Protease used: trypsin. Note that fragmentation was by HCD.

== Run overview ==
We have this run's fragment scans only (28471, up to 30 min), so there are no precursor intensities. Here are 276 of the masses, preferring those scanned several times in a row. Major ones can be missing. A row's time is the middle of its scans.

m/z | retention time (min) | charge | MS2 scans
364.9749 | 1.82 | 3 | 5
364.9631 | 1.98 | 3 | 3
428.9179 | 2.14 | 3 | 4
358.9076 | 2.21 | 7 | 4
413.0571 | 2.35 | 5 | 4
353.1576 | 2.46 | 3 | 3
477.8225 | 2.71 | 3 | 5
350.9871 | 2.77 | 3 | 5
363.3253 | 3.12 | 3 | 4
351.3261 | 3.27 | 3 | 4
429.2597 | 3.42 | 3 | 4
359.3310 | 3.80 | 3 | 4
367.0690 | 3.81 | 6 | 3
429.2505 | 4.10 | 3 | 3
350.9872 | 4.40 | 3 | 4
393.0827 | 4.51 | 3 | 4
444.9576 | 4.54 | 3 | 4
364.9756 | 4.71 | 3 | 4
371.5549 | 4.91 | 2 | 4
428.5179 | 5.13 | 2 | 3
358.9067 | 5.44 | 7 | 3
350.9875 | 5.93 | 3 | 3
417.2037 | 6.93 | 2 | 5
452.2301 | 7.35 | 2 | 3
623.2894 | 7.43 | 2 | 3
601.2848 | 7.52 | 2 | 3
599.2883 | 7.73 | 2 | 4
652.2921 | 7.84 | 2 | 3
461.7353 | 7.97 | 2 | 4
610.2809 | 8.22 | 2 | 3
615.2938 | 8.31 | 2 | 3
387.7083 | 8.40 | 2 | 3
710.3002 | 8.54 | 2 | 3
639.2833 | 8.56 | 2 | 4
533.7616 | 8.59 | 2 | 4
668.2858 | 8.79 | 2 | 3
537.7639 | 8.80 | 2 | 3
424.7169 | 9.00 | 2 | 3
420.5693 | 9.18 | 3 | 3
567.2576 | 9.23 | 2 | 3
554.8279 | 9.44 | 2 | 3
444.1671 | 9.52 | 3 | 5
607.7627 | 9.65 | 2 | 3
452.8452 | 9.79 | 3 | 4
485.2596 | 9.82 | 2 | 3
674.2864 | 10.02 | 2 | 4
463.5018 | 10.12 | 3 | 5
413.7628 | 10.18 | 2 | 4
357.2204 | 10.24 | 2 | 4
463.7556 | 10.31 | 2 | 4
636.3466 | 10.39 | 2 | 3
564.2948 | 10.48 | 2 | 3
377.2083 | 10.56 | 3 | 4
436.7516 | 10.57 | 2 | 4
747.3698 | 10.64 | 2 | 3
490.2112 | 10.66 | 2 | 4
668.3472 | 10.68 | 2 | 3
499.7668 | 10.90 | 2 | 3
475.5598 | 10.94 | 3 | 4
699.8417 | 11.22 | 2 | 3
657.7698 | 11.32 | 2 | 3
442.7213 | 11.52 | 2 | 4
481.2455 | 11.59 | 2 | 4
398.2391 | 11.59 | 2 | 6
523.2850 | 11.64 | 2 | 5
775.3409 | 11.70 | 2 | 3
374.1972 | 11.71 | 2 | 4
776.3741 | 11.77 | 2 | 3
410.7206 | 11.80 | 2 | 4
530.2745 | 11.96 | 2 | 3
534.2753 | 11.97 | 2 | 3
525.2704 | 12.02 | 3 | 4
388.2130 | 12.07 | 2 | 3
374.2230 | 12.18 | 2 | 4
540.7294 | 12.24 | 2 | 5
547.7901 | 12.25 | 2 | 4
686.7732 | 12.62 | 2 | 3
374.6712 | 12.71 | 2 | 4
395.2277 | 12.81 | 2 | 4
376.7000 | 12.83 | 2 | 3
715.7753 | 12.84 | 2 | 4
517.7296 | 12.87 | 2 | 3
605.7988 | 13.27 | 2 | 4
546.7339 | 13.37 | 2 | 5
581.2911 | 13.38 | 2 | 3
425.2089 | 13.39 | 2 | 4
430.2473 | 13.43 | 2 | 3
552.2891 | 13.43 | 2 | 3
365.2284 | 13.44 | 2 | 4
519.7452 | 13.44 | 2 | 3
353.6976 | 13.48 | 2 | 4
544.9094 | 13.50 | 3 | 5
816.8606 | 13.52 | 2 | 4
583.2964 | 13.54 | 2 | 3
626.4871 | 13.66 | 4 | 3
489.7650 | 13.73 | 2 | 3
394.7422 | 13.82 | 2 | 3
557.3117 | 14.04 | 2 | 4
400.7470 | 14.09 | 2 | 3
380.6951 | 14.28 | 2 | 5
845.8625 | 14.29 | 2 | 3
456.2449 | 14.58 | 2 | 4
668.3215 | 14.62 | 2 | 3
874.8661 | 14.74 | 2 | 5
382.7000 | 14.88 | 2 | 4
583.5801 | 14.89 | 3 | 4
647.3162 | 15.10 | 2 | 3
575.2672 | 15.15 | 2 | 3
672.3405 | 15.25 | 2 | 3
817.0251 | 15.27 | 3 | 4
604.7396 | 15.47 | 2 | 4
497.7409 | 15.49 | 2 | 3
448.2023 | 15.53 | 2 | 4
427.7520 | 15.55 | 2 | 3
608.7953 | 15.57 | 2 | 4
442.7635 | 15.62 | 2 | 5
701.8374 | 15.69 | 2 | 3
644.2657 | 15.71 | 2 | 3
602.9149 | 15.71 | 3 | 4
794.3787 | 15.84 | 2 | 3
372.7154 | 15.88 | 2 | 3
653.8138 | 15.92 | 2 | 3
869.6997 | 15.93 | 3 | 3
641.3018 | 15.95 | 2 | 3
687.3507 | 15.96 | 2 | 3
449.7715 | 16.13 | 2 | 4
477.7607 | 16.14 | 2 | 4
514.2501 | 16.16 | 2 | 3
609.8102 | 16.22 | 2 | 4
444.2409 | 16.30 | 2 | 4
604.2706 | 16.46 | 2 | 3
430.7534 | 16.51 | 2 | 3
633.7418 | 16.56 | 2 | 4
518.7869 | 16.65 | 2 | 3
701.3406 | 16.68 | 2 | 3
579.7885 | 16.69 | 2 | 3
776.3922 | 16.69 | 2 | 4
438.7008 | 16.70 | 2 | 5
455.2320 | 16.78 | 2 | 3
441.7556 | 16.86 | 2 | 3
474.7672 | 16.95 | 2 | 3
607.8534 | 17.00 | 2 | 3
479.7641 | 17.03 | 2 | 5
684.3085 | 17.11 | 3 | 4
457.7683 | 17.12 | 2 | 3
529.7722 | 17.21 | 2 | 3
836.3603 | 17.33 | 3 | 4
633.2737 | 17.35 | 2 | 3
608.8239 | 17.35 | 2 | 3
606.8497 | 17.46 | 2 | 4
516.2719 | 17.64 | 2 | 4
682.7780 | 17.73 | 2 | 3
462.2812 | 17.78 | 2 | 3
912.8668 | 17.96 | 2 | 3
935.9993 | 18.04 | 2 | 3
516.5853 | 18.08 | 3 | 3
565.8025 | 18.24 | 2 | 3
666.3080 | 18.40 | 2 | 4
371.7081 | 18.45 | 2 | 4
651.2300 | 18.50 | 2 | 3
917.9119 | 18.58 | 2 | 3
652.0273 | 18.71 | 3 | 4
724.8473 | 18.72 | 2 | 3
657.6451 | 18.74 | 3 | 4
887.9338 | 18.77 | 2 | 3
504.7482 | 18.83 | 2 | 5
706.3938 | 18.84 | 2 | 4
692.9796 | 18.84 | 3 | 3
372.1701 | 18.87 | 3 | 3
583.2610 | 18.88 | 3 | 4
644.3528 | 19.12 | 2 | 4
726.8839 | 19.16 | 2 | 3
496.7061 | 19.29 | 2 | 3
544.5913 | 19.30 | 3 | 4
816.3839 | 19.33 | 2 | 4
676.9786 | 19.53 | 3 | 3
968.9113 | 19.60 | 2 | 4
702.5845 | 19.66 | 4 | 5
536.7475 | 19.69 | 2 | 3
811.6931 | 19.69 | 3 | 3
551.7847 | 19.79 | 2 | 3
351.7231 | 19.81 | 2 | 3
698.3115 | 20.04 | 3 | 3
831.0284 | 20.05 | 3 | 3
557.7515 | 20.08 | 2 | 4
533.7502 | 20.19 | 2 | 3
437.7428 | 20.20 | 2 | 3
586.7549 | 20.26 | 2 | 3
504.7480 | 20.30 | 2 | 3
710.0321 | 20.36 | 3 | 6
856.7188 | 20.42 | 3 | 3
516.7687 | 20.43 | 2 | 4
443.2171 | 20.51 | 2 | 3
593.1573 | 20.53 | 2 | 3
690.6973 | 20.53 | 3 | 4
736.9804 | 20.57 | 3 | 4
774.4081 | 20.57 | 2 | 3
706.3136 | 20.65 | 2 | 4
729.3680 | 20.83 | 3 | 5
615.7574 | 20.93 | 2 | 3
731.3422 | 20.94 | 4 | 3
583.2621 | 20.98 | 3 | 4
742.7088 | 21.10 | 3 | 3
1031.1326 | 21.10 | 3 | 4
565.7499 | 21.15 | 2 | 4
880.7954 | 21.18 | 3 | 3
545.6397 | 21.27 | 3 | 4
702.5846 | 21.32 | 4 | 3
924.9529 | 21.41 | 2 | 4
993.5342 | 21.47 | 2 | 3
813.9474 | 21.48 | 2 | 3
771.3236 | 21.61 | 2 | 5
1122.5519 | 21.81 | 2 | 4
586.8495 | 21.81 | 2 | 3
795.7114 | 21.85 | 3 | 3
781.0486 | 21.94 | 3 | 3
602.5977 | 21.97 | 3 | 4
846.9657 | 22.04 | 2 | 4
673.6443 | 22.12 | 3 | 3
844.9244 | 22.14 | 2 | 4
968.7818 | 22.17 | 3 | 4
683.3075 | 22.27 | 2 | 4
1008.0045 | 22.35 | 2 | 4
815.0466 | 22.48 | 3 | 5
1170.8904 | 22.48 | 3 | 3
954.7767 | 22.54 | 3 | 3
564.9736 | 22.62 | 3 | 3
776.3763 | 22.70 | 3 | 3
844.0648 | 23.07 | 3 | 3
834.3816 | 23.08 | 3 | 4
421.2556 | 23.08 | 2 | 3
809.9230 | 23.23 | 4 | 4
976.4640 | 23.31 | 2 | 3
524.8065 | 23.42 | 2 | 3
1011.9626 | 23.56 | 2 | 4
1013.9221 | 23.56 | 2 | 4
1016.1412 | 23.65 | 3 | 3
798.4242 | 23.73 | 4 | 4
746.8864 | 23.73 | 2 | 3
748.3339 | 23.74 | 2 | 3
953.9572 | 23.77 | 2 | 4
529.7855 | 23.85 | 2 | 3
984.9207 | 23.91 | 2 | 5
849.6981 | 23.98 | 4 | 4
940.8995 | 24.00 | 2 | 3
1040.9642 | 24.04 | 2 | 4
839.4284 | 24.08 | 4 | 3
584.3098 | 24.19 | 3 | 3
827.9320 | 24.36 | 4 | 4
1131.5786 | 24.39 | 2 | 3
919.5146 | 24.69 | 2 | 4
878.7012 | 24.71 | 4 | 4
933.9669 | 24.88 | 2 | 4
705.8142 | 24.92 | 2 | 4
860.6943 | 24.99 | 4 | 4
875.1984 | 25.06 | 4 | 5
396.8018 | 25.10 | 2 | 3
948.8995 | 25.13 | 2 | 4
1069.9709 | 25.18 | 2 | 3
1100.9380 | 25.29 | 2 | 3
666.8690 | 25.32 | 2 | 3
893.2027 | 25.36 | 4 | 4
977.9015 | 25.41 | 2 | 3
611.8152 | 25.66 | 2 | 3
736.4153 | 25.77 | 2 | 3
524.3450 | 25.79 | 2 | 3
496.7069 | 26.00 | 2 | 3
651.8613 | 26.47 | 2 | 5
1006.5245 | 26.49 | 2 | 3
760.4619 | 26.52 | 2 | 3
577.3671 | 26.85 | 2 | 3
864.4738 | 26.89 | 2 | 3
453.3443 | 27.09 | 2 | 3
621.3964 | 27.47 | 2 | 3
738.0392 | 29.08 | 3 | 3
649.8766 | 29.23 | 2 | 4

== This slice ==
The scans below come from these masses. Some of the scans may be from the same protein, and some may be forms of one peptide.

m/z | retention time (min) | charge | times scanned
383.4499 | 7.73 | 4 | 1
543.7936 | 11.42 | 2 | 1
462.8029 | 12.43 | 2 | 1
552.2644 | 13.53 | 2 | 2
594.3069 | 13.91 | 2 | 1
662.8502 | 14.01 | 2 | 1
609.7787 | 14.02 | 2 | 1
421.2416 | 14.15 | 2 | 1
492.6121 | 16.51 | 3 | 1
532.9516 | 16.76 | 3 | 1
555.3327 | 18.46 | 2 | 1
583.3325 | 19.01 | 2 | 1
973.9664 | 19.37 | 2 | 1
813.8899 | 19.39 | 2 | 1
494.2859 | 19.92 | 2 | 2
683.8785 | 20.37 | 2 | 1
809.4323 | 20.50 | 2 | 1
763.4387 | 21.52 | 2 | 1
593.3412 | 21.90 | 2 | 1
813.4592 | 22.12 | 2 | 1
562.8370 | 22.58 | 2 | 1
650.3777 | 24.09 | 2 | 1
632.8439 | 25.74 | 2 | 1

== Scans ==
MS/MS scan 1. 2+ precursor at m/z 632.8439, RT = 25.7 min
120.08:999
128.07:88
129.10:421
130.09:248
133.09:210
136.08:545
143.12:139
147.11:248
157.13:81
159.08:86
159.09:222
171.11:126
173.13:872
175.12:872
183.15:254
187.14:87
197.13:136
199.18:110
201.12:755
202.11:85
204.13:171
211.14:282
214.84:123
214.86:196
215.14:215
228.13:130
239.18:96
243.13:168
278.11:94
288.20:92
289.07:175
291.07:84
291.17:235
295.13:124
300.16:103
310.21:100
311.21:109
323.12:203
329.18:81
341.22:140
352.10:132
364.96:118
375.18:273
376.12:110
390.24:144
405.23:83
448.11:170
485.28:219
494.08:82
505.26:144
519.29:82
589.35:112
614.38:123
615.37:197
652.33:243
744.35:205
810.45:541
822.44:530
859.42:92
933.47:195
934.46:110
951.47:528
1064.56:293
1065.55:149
Possible identities:
- SLIEGLFDVSGK (99%)
Matched peaks: {"120.08": "immonium F", "129.10": "y1-H2O", "130.09": "y1-NH3", "147.11": "y1", "173.13": "a2", "201.12": "b2", "204.13": "y2", "291.17": "y3", "300.16": "internal IEG", "390.24": "y4", "505.26": "y5", "652.33": "y6", "822.44": "y8", "933.47": "y9-H2O", "934.46": "y9-NH3", "951.47": "y9", "1064.56": "y10"}

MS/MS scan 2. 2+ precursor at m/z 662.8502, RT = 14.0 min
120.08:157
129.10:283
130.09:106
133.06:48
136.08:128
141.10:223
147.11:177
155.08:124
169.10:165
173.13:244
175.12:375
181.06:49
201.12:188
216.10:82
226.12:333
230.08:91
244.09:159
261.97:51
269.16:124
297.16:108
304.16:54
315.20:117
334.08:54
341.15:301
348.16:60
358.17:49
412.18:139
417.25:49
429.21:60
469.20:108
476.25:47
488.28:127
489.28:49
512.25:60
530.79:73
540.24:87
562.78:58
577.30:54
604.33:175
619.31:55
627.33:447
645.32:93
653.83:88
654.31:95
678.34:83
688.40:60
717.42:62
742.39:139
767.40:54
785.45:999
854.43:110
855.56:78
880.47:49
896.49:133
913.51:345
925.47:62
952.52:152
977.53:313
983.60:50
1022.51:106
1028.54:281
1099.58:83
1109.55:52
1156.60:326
Possible identities:
- APGADQPTVALER (99%)
Matched peaks: {"141.10": "a2", "155.08": "internal PG", "169.10": "b2", "173.13": "internal TV-CO", "175.12": "y1", "201.12": "internal TV", "216.10": "internal DQ-CO", "226.12": "b3", "244.09": "internal DQ", "269.16": "a4", "297.16": "b4", "304.16": "y2", "341.15": "internal DQP", "412.18": "b5", "417.25": "y3", "469.20": "internal PGADQ", "488.28": "y4", "540.24": "b6", "627.33": "y12 2+", "688.40": "y6", "785.45": "y7", "896.49": "y8-NH3", "913.51": "y8", "1028.54": "y9", "1099.58": "y10", "1156.60": "y11"}

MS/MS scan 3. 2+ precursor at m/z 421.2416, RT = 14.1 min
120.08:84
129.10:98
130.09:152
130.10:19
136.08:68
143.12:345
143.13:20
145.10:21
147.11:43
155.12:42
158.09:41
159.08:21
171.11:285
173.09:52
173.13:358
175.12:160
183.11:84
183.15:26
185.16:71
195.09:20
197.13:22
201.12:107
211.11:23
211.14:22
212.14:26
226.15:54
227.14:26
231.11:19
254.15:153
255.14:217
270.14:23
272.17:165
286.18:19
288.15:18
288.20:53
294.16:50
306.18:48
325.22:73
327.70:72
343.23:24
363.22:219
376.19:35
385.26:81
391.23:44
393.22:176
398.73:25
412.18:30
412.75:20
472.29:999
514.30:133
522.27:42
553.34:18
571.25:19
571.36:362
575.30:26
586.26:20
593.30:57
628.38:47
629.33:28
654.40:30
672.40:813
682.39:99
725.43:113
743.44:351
Possible identities:
- VLDPEIR (60%)
Matched peaks: {"158.09": "y1-NH3", "175.12": "y1", "185.16": "a2", "288.20": "y2", "514.30": "y4", "629.33": "y5"}
Likely also present: VATVSLPR/2 at m/z 421.76, with b2 171.11, y2 272.17, y3 385.26, y4 472.29, y5 571.36, y6 672.40, y7 743.44

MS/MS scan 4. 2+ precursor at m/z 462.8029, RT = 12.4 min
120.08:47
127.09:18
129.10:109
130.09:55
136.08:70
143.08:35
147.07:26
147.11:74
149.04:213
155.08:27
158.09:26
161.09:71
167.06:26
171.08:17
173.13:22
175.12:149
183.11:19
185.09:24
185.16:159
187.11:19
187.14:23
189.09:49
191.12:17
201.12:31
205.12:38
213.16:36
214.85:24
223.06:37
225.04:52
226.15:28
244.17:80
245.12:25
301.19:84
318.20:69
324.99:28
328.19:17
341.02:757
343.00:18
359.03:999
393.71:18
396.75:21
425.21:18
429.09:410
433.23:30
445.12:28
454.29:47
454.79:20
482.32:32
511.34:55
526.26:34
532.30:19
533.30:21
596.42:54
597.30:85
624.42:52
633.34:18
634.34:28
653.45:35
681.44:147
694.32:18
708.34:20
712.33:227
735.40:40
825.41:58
Possible identities:
- RVLAALGPK (90%)
Matched peaks: {"129.10": "y1-H2O", "130.09": "y1-NH3", "147.11": "y1", "226.15": "y2-H2O", "244.17": "y2", "301.19": "y3", "454.29": "precursor-NH3 2+", "511.34": "b5", "596.42": "a6", "624.42": "b6", "653.45": "a7", "681.44": "b7"}

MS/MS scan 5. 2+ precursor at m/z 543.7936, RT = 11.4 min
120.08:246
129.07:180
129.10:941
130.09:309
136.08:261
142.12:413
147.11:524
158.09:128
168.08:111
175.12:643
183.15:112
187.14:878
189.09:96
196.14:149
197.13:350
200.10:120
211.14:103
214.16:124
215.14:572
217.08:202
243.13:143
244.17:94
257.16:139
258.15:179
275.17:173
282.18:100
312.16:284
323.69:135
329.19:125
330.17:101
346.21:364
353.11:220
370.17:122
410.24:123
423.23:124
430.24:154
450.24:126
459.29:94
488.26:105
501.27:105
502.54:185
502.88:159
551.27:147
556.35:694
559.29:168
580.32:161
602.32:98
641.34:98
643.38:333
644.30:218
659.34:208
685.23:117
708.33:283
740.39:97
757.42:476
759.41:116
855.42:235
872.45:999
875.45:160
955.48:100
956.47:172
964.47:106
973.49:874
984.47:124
Possible identities:
- ITDNSPLAQK (99%)
Matched peaks: {"129.10": "y1-H2O", "130.09": "y1-NH3", "147.11": "y1", "183.15": "internal PL-CO", "187.14": "a2", "189.09": "internal TD-CO", "197.13": "b2-H2O", "200.10": "internal AQ", "211.14": "internal PL", "215.14": "b2", "217.08": "internal TD", "257.16": "y2-H2O", "258.15": "y2-NH3", "275.17": "y2", "282.18": "internal PLA", "312.16": "b3-H2O", "330.17": "b3", "346.21": "y3", "410.24": "internal PLAQ", "459.29": "y4", "556.35": "y5", "643.38": "y6", "740.39": "y7-NH3", "757.42": "y7", "855.42": "y8-NH3", "872.45": "y8", "955.48": "y9-H2O", "956.47": "y9-NH3", "973.49": "y9"}

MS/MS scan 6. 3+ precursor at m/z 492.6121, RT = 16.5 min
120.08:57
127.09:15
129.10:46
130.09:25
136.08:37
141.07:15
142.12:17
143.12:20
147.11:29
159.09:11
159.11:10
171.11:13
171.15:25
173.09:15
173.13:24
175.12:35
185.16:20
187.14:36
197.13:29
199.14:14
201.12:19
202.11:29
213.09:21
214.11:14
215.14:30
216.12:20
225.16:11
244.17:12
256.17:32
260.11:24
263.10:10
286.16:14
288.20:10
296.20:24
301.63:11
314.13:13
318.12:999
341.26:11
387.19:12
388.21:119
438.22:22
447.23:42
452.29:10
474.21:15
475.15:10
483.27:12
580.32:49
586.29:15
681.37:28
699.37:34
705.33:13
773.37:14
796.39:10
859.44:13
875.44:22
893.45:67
Possible identities:
- ITVVGLPDTPGHAAK (99%)
Matched peaks: {"129.10": "y1-H2O", "130.09": "y1-NH3", "147.11": "y1", "187.14": "a2", "197.13": "b2-H2O", "201.12": "y2-NH3", "215.14": "b2", "296.20": "b3-H2O", "438.22": "y9-H2O 2+", "447.23": "y9 2+", "452.29": "b5-H2O", "483.27": "y5", "580.32": "y6", "681.37": "y7", "796.39": "y8", "875.44": "y9-H2O", "893.45": "y9"}

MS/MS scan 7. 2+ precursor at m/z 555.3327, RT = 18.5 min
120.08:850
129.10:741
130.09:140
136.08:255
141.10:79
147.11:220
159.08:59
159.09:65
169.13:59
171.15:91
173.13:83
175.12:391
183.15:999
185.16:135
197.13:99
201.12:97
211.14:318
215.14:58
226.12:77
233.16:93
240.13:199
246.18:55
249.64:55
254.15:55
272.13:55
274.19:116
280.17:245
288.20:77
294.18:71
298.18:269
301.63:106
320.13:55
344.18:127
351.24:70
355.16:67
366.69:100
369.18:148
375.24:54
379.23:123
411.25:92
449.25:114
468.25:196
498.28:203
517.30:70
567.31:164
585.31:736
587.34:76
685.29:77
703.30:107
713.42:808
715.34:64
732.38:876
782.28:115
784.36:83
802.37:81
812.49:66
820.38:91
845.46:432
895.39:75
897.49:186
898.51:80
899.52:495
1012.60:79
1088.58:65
Possible identities:
- PISVPVGDVVK (99%)
Matched peaks: {"129.10": "y1-H2O", "130.09": "y1-NH3", "147.11": "y1", "183.15": "a2", "211.14": "b2", "246.18": "y2", "254.15": "internal PVG", "272.13": "internal VGD", "280.17": "b3-H2O", "298.18": "b3", "369.18": "internal PVGD", "379.23": "b4-H2O", "468.25": "internal PVGDV", "517.30": "y5", "567.31": "internal PVGDVV", "713.42": "y7", "812.49": "y8", "899.52": "y9", "1012.60": "y10"}

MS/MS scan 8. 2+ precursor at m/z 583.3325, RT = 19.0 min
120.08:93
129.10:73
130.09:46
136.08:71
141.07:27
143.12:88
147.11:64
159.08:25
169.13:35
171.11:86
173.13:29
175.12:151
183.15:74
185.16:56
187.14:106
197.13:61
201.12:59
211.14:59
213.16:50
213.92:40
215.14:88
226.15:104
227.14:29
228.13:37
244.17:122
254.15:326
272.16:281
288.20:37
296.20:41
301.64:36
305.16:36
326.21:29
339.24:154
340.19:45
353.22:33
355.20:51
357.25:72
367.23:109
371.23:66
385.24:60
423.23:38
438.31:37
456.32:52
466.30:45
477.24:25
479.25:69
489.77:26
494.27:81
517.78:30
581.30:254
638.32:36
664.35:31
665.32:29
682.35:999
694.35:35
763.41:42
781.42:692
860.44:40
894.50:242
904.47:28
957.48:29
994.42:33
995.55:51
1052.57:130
Possible identities:
- LGTLVTSATFR (99%)
Matched peaks: {"120.08": "immonium F", "141.07": "internal GT-H2O", "143.12": "a2", "159.08": "internal GT", "171.11": "b2", "173.13": "internal VT-CO", "175.12": "y1", "185.16": "internal LV-CO", "187.14": "internal TL-CO", "197.13": "internal TL-H2O", "201.12": "internal VT", "213.16": "internal LV", "215.14": "internal TL", "244.17": "a3", "254.15": "b3-H2O", "272.16": "b3", "305.16": "y2-NH3", "357.25": "a4", "367.23": "b4-H2O", "371.23": "internal GTLV", "385.24": "b4", "423.23": "y3", "466.30": "b5-H2O", "477.24": "y4-NH3", "494.27": "y4", "517.78": "y10-H2O 2+", "581.30": "y5", "664.35": "y6-H2O", "665.32": "y6-NH3", "682.35": "y6", "763.41": "y7-H2O", "781.42": "y7", "894.50": "y8", "995.55": "y9", "1052.57": "y10"}

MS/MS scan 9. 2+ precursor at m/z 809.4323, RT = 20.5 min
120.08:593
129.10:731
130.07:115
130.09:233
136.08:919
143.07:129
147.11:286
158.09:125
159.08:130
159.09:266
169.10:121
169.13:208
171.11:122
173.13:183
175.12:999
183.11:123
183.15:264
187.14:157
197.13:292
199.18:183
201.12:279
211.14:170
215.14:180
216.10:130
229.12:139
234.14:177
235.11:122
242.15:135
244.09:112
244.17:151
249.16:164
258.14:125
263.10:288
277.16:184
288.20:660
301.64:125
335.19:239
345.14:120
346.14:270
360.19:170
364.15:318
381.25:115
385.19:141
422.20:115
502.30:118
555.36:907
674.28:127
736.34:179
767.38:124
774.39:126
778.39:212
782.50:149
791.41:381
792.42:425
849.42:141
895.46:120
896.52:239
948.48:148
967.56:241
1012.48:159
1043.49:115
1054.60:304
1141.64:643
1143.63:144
Possible identities:
- FDTLSSANNIPVAIR (99%)
Matched peaks: {"120.08": "immonium F", "158.09": "y1-NH3", "175.12": "y1", "235.11": "a2", "263.10": "b2", "288.20": "y2", "346.14": "b3-H2O", "364.15": "b3", "381.25": "internal IPVA", "555.36": "y5", "782.50": "y7", "896.52": "y8", "967.56": "y9", "1054.60": "y10", "1141.64": "y11"}

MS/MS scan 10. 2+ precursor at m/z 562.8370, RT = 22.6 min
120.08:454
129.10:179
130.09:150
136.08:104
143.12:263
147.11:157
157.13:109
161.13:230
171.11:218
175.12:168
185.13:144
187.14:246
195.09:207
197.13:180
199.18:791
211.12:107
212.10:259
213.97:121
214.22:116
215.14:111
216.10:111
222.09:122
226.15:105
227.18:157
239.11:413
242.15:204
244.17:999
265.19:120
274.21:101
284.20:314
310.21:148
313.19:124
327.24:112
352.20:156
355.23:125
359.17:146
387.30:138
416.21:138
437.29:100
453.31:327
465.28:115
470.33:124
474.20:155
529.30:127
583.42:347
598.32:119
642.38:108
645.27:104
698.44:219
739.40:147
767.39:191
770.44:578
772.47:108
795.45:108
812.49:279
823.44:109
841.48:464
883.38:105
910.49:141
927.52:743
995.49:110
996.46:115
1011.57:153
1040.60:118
Possible identities:
- LGLAGALLGDPK (99%)
Matched peaks: {"129.10": "y1-H2O", "130.09": "y1-NH3", "143.12": "a2", "147.11": "y1", "171.11": "b2", "226.15": "y2-H2O", "242.15": "internal GLA", "244.17": "y2", "284.20": "b3", "313.19": "internal LAGA", "327.24": "a4", "355.23": "b4", "416.21": "y4", "465.28": "b6-H2O", "529.30": "y5", "642.38": "y6", "770.44": "y8", "841.48": "y9", "1011.57": "y11"}

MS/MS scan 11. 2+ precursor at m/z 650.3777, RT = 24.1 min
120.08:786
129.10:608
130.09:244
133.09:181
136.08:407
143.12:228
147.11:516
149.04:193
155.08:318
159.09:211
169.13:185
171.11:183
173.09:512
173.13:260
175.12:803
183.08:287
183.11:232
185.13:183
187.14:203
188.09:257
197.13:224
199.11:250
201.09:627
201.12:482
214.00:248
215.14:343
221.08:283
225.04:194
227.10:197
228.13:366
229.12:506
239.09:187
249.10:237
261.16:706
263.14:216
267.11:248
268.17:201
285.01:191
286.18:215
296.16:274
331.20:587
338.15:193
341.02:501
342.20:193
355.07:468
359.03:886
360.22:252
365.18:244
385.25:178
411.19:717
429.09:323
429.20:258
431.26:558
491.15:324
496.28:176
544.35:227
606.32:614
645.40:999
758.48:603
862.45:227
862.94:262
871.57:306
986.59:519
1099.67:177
Possible identities:
- EALDLITIAVNK (99%)
Matched peaks: {"129.10": "y1-H2O", "130.09": "y1-NH3", "147.11": "y1", "173.09": "a2", "183.08": "b2-H2O", "201.09": "b2", "261.16": "y2", "286.18": "a3", "296.16": "b3-H2O", "342.20": "internal LDL", "360.22": "y3", "385.25": "internal TIAV", "411.19": "b4-H2O", "429.20": "b4", "431.26": "y4", "544.35": "y5", "645.40": "y6", "758.48": "y7", "871.57": "y8", "986.59": "y9", "1099.67": "y10"}

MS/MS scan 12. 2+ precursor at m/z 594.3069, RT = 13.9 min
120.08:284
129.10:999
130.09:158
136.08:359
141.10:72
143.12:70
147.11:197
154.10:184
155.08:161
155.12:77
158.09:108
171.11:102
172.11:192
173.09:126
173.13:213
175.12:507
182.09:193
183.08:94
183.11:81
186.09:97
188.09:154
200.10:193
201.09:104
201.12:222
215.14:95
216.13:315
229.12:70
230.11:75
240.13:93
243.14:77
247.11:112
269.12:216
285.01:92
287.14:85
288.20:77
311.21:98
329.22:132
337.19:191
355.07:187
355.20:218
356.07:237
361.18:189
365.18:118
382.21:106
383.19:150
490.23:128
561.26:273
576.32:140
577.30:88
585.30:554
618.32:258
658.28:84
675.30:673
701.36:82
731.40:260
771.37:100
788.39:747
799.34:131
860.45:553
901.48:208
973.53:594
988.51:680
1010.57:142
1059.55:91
Possible identities:
- QASILNAEGER (99%)
Matched peaks: {"158.09": "y1-NH3", "172.11": "a2", "173.09": "internal AE-CO", "173.13": "internal SI-CO", "175.12": "y1", "182.09": "b2-H2O", "183.08": "b2-NH3", "183.11": "internal SI-H2O", "186.09": "internal NA", "200.10": "b2", "201.09": "internal AE", "201.12": "internal SI", "269.12": "b3-H2O", "287.14": "b3", "361.18": "y3", "382.21": "b4-H2O", "383.19": "b4-NH3", "490.23": "y4", "561.26": "y5", "585.30": "precursor-H2O 2+", "658.28": "y6-NH3", "675.30": "y6", "788.39": "y7", "901.48": "y8", "988.51": "y9", "1059.55": "y10"}

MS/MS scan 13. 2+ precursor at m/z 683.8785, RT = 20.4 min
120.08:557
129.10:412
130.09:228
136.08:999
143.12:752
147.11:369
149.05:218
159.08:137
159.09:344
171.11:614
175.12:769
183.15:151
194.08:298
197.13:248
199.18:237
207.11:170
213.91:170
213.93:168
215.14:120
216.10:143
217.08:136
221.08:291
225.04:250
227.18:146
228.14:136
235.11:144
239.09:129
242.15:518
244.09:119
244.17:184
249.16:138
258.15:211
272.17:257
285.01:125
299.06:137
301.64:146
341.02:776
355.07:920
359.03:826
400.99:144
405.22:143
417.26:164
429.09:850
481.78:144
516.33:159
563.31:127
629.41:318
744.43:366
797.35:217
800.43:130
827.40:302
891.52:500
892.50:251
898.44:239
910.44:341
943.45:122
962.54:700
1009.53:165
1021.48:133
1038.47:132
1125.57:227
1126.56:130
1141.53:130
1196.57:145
Possible identities:
- AGLYAFDLVNKR (99%)
Matched peaks: {"120.08": "immonium F", "136.08": "immonium Y", "175.12": "y1", "242.15": "b3", "405.22": "b4", "417.26": "y3", "481.78": "y8 2+", "516.33": "y4", "563.31": "y9 2+", "629.41": "y5", "744.43": "y6", "891.52": "y7", "962.54": "y8"}

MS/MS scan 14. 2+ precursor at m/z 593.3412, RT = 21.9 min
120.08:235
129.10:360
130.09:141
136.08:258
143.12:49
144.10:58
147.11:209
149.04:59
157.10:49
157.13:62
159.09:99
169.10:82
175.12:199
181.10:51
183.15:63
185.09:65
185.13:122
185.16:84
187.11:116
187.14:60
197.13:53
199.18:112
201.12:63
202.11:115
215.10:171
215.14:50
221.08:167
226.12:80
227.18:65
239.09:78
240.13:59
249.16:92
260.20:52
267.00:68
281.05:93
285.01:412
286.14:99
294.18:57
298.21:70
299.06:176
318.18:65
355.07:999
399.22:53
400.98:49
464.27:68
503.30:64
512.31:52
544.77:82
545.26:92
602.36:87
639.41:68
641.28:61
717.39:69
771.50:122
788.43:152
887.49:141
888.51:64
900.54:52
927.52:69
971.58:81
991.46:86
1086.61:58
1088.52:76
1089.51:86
Possible identities:
- VDAEN[Deamidated]GLLLIK (85%)
Matched peaks: {"129.10": "y1-H2O", "130.09": "y1-NH3", "147.11": "y1", "187.11": "a2", "215.10": "b2", "260.20": "y2", "286.14": "b3", "771.50": "y7", "900.54": "y8", "971.58": "y9", "1086.61": "y10"}

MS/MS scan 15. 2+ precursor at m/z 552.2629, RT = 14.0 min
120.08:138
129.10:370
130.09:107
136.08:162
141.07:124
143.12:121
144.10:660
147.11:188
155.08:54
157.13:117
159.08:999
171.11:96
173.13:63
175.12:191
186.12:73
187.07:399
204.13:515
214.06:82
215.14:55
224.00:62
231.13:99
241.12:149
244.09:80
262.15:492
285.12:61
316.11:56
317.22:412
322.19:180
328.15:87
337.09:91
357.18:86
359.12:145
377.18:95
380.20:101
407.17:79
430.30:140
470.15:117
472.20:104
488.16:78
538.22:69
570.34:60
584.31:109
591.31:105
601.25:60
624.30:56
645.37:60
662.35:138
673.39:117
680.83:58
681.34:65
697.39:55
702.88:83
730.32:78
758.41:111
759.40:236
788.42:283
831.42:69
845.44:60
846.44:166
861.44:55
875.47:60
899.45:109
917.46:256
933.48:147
Possible identities:
- DAEDNEILGK (99%)
Matched peaks: {"129.10": "y1-H2O", "130.09": "y1-NH3", "147.11": "y1", "159.08": "a2", "186.12": "y2-H2O", "187.07": "b2", "204.13": "y2", "316.11": "b3", "317.22": "y3", "357.18": "internal NEI", "359.12": "internal EDN", "430.30": "y4", "472.20": "internal DNEI", "488.16": "internal EDNE", "673.39": "y6", "788.42": "y7", "899.45": "y8-H2O", "917.46": "y8"}

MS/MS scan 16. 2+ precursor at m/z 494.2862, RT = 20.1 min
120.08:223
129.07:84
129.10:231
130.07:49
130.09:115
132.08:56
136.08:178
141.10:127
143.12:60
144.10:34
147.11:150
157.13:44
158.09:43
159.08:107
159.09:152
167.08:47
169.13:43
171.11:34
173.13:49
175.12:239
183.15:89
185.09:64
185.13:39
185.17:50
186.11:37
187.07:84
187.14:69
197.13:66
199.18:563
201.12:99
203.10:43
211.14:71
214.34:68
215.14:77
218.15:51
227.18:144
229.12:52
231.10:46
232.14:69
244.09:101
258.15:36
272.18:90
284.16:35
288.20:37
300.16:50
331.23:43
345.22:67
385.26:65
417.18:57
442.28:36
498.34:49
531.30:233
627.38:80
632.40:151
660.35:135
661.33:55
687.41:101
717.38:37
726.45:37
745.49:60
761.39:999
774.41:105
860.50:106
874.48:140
Possible identities:
- IITEWIGR (99%)
Matched peaks: {"143.12": "internal IG-CO", "158.09": "y1-NH3", "159.09": "immonium W", "171.11": "internal IG", "175.12": "y1", "187.14": "internal IT-CO", "197.13": "internal IT-H2O", "199.18": "a2", "203.10": "internal TE-CO", "215.14": "internal IT", "227.18": "b2", "231.10": "internal TE", "232.14": "y2", "345.22": "y3", "417.18": "internal TEW", "531.30": "y4", "660.35": "y5", "761.39": "y6", "874.48": "y7"}

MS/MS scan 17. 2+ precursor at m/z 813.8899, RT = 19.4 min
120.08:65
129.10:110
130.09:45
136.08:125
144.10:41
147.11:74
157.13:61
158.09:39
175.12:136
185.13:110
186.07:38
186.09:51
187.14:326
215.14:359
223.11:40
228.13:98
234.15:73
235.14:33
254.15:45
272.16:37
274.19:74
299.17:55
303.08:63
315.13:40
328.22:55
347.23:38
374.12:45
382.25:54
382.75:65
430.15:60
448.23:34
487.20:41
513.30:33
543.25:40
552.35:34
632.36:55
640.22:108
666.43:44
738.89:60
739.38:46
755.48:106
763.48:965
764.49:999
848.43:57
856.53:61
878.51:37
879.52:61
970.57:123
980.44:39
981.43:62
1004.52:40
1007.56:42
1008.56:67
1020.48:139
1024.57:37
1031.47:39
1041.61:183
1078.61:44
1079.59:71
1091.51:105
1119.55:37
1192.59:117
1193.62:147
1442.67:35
Possible identities:
- LASYTAGDTDLAWSR (90%)
Matched peaks: {"136.08": "immonium Y", "157.13": "a2", "158.09": "y1-NH3", "175.12": "y1", "185.13": "b2", "254.15": "b3-H2O", "272.16": "b3", "448.23": "y3", "632.36": "y5", "848.43": "y7", "1020.48": "y9", "1091.51": "y10", "1442.67": "y13"}

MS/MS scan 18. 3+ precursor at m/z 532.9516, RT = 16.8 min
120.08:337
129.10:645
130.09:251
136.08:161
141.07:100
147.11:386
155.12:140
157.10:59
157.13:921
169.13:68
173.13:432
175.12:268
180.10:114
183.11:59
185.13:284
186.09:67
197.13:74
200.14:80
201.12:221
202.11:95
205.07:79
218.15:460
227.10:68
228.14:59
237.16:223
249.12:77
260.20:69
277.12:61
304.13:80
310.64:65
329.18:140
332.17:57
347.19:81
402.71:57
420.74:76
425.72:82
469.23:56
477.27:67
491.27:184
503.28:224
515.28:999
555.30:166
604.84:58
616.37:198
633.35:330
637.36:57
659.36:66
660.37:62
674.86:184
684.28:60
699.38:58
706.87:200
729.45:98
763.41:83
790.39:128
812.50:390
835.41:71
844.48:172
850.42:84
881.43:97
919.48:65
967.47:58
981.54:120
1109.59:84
Possible identities:
- ALM[Oxidation]GVGAHDIIGVEAK (99%)
Matched peaks: {"129.10": "y1-H2O", "130.09": "y1-NH3", "147.11": "y1", "157.10": "internal GV", "157.13": "a2", "185.13": "b2", "200.14": "y2-H2O", "201.12": "y2-NH3", "205.07": "internal M[Oxidation]G", "218.15": "y2", "228.14": "internal VGA", "304.13": "internal M[Oxidation]GV", "329.18": "y3-H2O", "332.17": "b3", "347.19": "y3", "491.27": "y9 2+", "503.28": "y5", "555.30": "y11 2+", "604.84": "y12 2+", "616.37": "y6", "633.35": "y13 2+", "674.86": "y14-CH4SO 2+", "706.87": "y14 2+", "729.45": "y7", "763.41": "y15 2+", "844.48": "y8", "981.54": "y9", "1109.59": "y11"}

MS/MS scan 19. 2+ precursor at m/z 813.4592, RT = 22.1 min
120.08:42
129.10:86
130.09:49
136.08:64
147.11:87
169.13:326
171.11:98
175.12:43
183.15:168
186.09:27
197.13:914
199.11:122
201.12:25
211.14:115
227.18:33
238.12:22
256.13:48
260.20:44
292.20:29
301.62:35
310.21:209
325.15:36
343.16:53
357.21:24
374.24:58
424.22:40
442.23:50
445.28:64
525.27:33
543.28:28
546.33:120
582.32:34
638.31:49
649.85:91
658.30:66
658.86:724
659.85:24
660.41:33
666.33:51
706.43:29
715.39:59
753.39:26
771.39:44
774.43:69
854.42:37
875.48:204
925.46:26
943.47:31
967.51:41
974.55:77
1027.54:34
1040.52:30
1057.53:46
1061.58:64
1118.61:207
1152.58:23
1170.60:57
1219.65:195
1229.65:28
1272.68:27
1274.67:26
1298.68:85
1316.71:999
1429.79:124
Possible identities:
- VPIPTGSVTDLTANLK (99%)
Matched peaks: {"129.10": "y1-H2O", "130.09": "y1-NH3", "147.11": "y1", "169.13": "a2", "171.11": "internal PT-CO", "183.15": "internal PI-CO", "186.09": "internal AN", "197.13": "b2", "199.11": "internal PT", "201.12": "internal VT", "211.14": "internal PI", "238.12": "internal PTG-H2O", "256.13": "internal PTG", "260.20": "y2", "292.20": "b3-H2O", "310.21": "b3", "343.16": "internal PTGS", "357.21": "y3-NH3", "374.24": "y3", "442.23": "internal PTGSV", "445.28": "y4", "543.28": "internal PTGSVT", "546.33": "y5", "649.85": "y13-H2O 2+", "658.86": "y13 2+", "715.39": "y14 2+", "774.43": "y7", "875.48": "y8", "967.51": "b10", "974.55": "y9", "1061.58": "y10", "1118.61": "y11", "1219.65": "y12", "1316.71": "y13", "1429.79": "y14"}

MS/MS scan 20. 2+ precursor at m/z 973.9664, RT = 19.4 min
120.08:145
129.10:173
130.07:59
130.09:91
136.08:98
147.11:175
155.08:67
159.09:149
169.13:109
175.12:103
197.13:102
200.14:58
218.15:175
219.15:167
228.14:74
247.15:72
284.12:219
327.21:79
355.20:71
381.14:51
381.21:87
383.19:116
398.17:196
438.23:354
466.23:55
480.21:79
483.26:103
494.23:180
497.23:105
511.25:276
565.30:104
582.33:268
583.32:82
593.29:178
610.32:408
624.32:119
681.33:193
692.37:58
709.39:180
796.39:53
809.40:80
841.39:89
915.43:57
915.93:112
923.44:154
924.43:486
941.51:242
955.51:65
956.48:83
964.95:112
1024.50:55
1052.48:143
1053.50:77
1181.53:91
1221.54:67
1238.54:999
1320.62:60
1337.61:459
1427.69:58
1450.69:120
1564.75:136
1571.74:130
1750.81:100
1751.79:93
Possible identities:
- VPGENLVGEENQGWGYAK (99%)
Matched peaks: {"129.10": "y1-H2O", "130.09": "y1-NH3", "136.08": "immonium Y", "147.11": "y1", "155.08": "internal PG", "159.09": "immonium W", "169.13": "a2", "197.13": "b2", "200.14": "y2-H2O", "218.15": "y2", "228.14": "internal NL", "284.12": "internal PGE", "327.21": "internal NLV", "355.20": "a4", "381.21": "y3", "383.19": "b4", "398.17": "internal PGEN", "438.23": "y4", "480.21": "b5-NH3", "497.23": "b5", "511.25": "internal PGENL", "582.33": "a6", "593.29": "b6-NH3", "610.32": "b6", "624.32": "y5", "681.33": "y6", "692.37": "b7-NH3", "709.39": "b7", "809.40": "y7", "915.43": "y17-H2O 2+", "915.93": "y17-NH3 2+", "923.44": "y8", "924.43": "y17 2+", "964.95": "precursor-H2O 2+", "1024.50": "b10", "1052.48": "y9", "1181.53": "y10", "1238.54": "y11", "1337.61": "y12", "1450.69": "y13", "1564.75": "y14", "1750.81": "y16"}

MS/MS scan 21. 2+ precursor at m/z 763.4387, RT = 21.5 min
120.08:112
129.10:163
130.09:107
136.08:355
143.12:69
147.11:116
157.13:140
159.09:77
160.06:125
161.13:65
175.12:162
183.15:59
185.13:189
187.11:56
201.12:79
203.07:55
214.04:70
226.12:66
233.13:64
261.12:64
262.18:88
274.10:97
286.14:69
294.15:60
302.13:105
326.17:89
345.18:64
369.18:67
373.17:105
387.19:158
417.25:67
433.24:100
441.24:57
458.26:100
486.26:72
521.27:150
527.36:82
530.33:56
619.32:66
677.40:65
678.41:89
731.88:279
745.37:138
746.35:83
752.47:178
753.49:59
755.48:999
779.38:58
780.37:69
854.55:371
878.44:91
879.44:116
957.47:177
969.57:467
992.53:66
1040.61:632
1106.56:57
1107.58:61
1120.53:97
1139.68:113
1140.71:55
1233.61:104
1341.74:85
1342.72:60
Possible identities:
- LASDVADVPSVIIAR (90%)
Matched peaks: {"157.13": "a2", "175.12": "y1", "185.13": "b2", "187.11": "internal SV", "203.07": "internal SD", "274.10": "internal ASD", "286.14": "internal DVA", "302.13": "internal SDV", "369.18": "b4-H2O", "373.17": "internal ASDV", "387.19": "b4", "458.26": "a5", "486.26": "b5", "755.48": "y7", "854.55": "y8", "969.57": "y9", "1040.61": "y10", "1139.68": "y11", "1341.74": "y13"}

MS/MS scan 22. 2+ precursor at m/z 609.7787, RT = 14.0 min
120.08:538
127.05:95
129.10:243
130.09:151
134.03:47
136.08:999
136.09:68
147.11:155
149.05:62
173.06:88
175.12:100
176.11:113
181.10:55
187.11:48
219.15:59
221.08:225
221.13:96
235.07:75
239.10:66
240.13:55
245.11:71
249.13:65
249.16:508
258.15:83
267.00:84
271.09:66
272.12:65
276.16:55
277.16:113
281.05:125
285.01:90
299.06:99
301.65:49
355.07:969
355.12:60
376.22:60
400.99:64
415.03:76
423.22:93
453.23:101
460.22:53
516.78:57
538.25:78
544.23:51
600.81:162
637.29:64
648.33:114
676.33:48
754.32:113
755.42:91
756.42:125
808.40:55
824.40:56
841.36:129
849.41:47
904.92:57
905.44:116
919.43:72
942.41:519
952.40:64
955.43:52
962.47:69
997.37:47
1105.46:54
Possible identities:
- LYTSSEDFEK (99%)
Matched peaks: {"120.08": "immonium F", "129.10": "y1-H2O", "130.09": "y1-NH3", "136.08": "immonium Y", "147.11": "y1", "249.16": "a2", "258.15": "y2-H2O", "276.16": "y2", "277.16": "b2", "423.22": "y3", "538.25": "y4", "544.23": "y9-H2O 2+", "754.32": "y6", "841.36": "y7", "942.41": "y8", "1105.46": "y9"}

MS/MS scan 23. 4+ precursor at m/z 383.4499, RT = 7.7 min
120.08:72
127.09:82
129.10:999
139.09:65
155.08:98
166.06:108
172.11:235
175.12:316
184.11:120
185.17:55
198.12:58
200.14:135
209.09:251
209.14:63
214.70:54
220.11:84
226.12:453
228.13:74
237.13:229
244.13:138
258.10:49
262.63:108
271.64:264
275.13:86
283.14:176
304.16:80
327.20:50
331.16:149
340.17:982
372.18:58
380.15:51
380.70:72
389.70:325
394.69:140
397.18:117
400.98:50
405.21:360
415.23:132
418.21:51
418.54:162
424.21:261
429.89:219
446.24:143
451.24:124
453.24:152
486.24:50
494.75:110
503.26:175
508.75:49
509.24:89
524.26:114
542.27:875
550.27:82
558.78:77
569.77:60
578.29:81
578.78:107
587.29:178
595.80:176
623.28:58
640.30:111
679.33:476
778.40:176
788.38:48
Possible identities:
- DKPGQNLVHHTER (98%)
Matched peaks: {"127.09": "internal PG-CO", "155.08": "internal PG", "175.12": "y1", "200.14": "internal NL-CO", "209.14": "internal VH-CO", "226.12": "b2-H2O", "228.13": "internal NL", "237.13": "internal VH", "244.13": "b2", "262.63": "y4-H2O 2+", "271.64": "y4 2+", "275.13": "internal HH", "283.14": "internal PGQ", "304.16": "y2", "327.20": "internal NLV", "331.16": "y5-H2O 2+", "340.17": "y5 2+", "380.70": "y6-H2O 2+", "389.70": "y6 2+", "397.18": "internal PGQN", "405.21": "y3", "429.89": "y11 3+", "446.24": "y7 2+", "494.75": "y8-NH3 2+", "503.26": "y8 2+", "524.26": "y4-H2O", "542.27": "y4", "558.78": "y9-NH3 2+", "587.29": "y10-NH3 2+", "595.80": "y10 2+", "623.28": "b6-NH3", "640.30": "b6", "679.33": "y5", "778.40": "y6"}

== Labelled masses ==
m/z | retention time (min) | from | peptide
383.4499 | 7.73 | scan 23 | DKPGQNLVHHTER
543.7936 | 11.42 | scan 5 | ITDNSPLAQK
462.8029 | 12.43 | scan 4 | RVLAALGPK
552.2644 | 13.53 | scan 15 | DAEDNEILGK
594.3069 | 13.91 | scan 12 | QASILNAEGER
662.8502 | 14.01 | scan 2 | APGADQPTVALER
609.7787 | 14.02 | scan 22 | LYTSSEDFEK
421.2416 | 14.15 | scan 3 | VLDPEIR (uncertain)
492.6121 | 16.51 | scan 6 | ITVVGLPDTPGHAAK
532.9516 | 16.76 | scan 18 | ALM[Oxidation]GVGAHDIIGVEAK
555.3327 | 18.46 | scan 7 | PISVPVGDVVK
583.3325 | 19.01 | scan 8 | LGTLVTSATFR
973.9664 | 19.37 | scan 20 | VPGENLVGEENQGWGYAK
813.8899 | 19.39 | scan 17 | LASYTAGDTDLAWSR
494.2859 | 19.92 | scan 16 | IITEWIGR
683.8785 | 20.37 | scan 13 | AGLYAFDLVNKR
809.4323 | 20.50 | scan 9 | FDTLSSANNIPVAIR
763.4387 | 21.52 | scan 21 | LASDVADVPSVIIAR
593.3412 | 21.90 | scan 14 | VDAEN[Deamidated]GLLLIK
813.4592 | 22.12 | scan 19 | VPIPTGSVTDLTANLK
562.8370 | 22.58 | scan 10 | LGLAGALLGDPK
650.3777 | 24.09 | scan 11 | EALDLITIAVNK
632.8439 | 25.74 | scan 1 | SLIEGLFDVSGK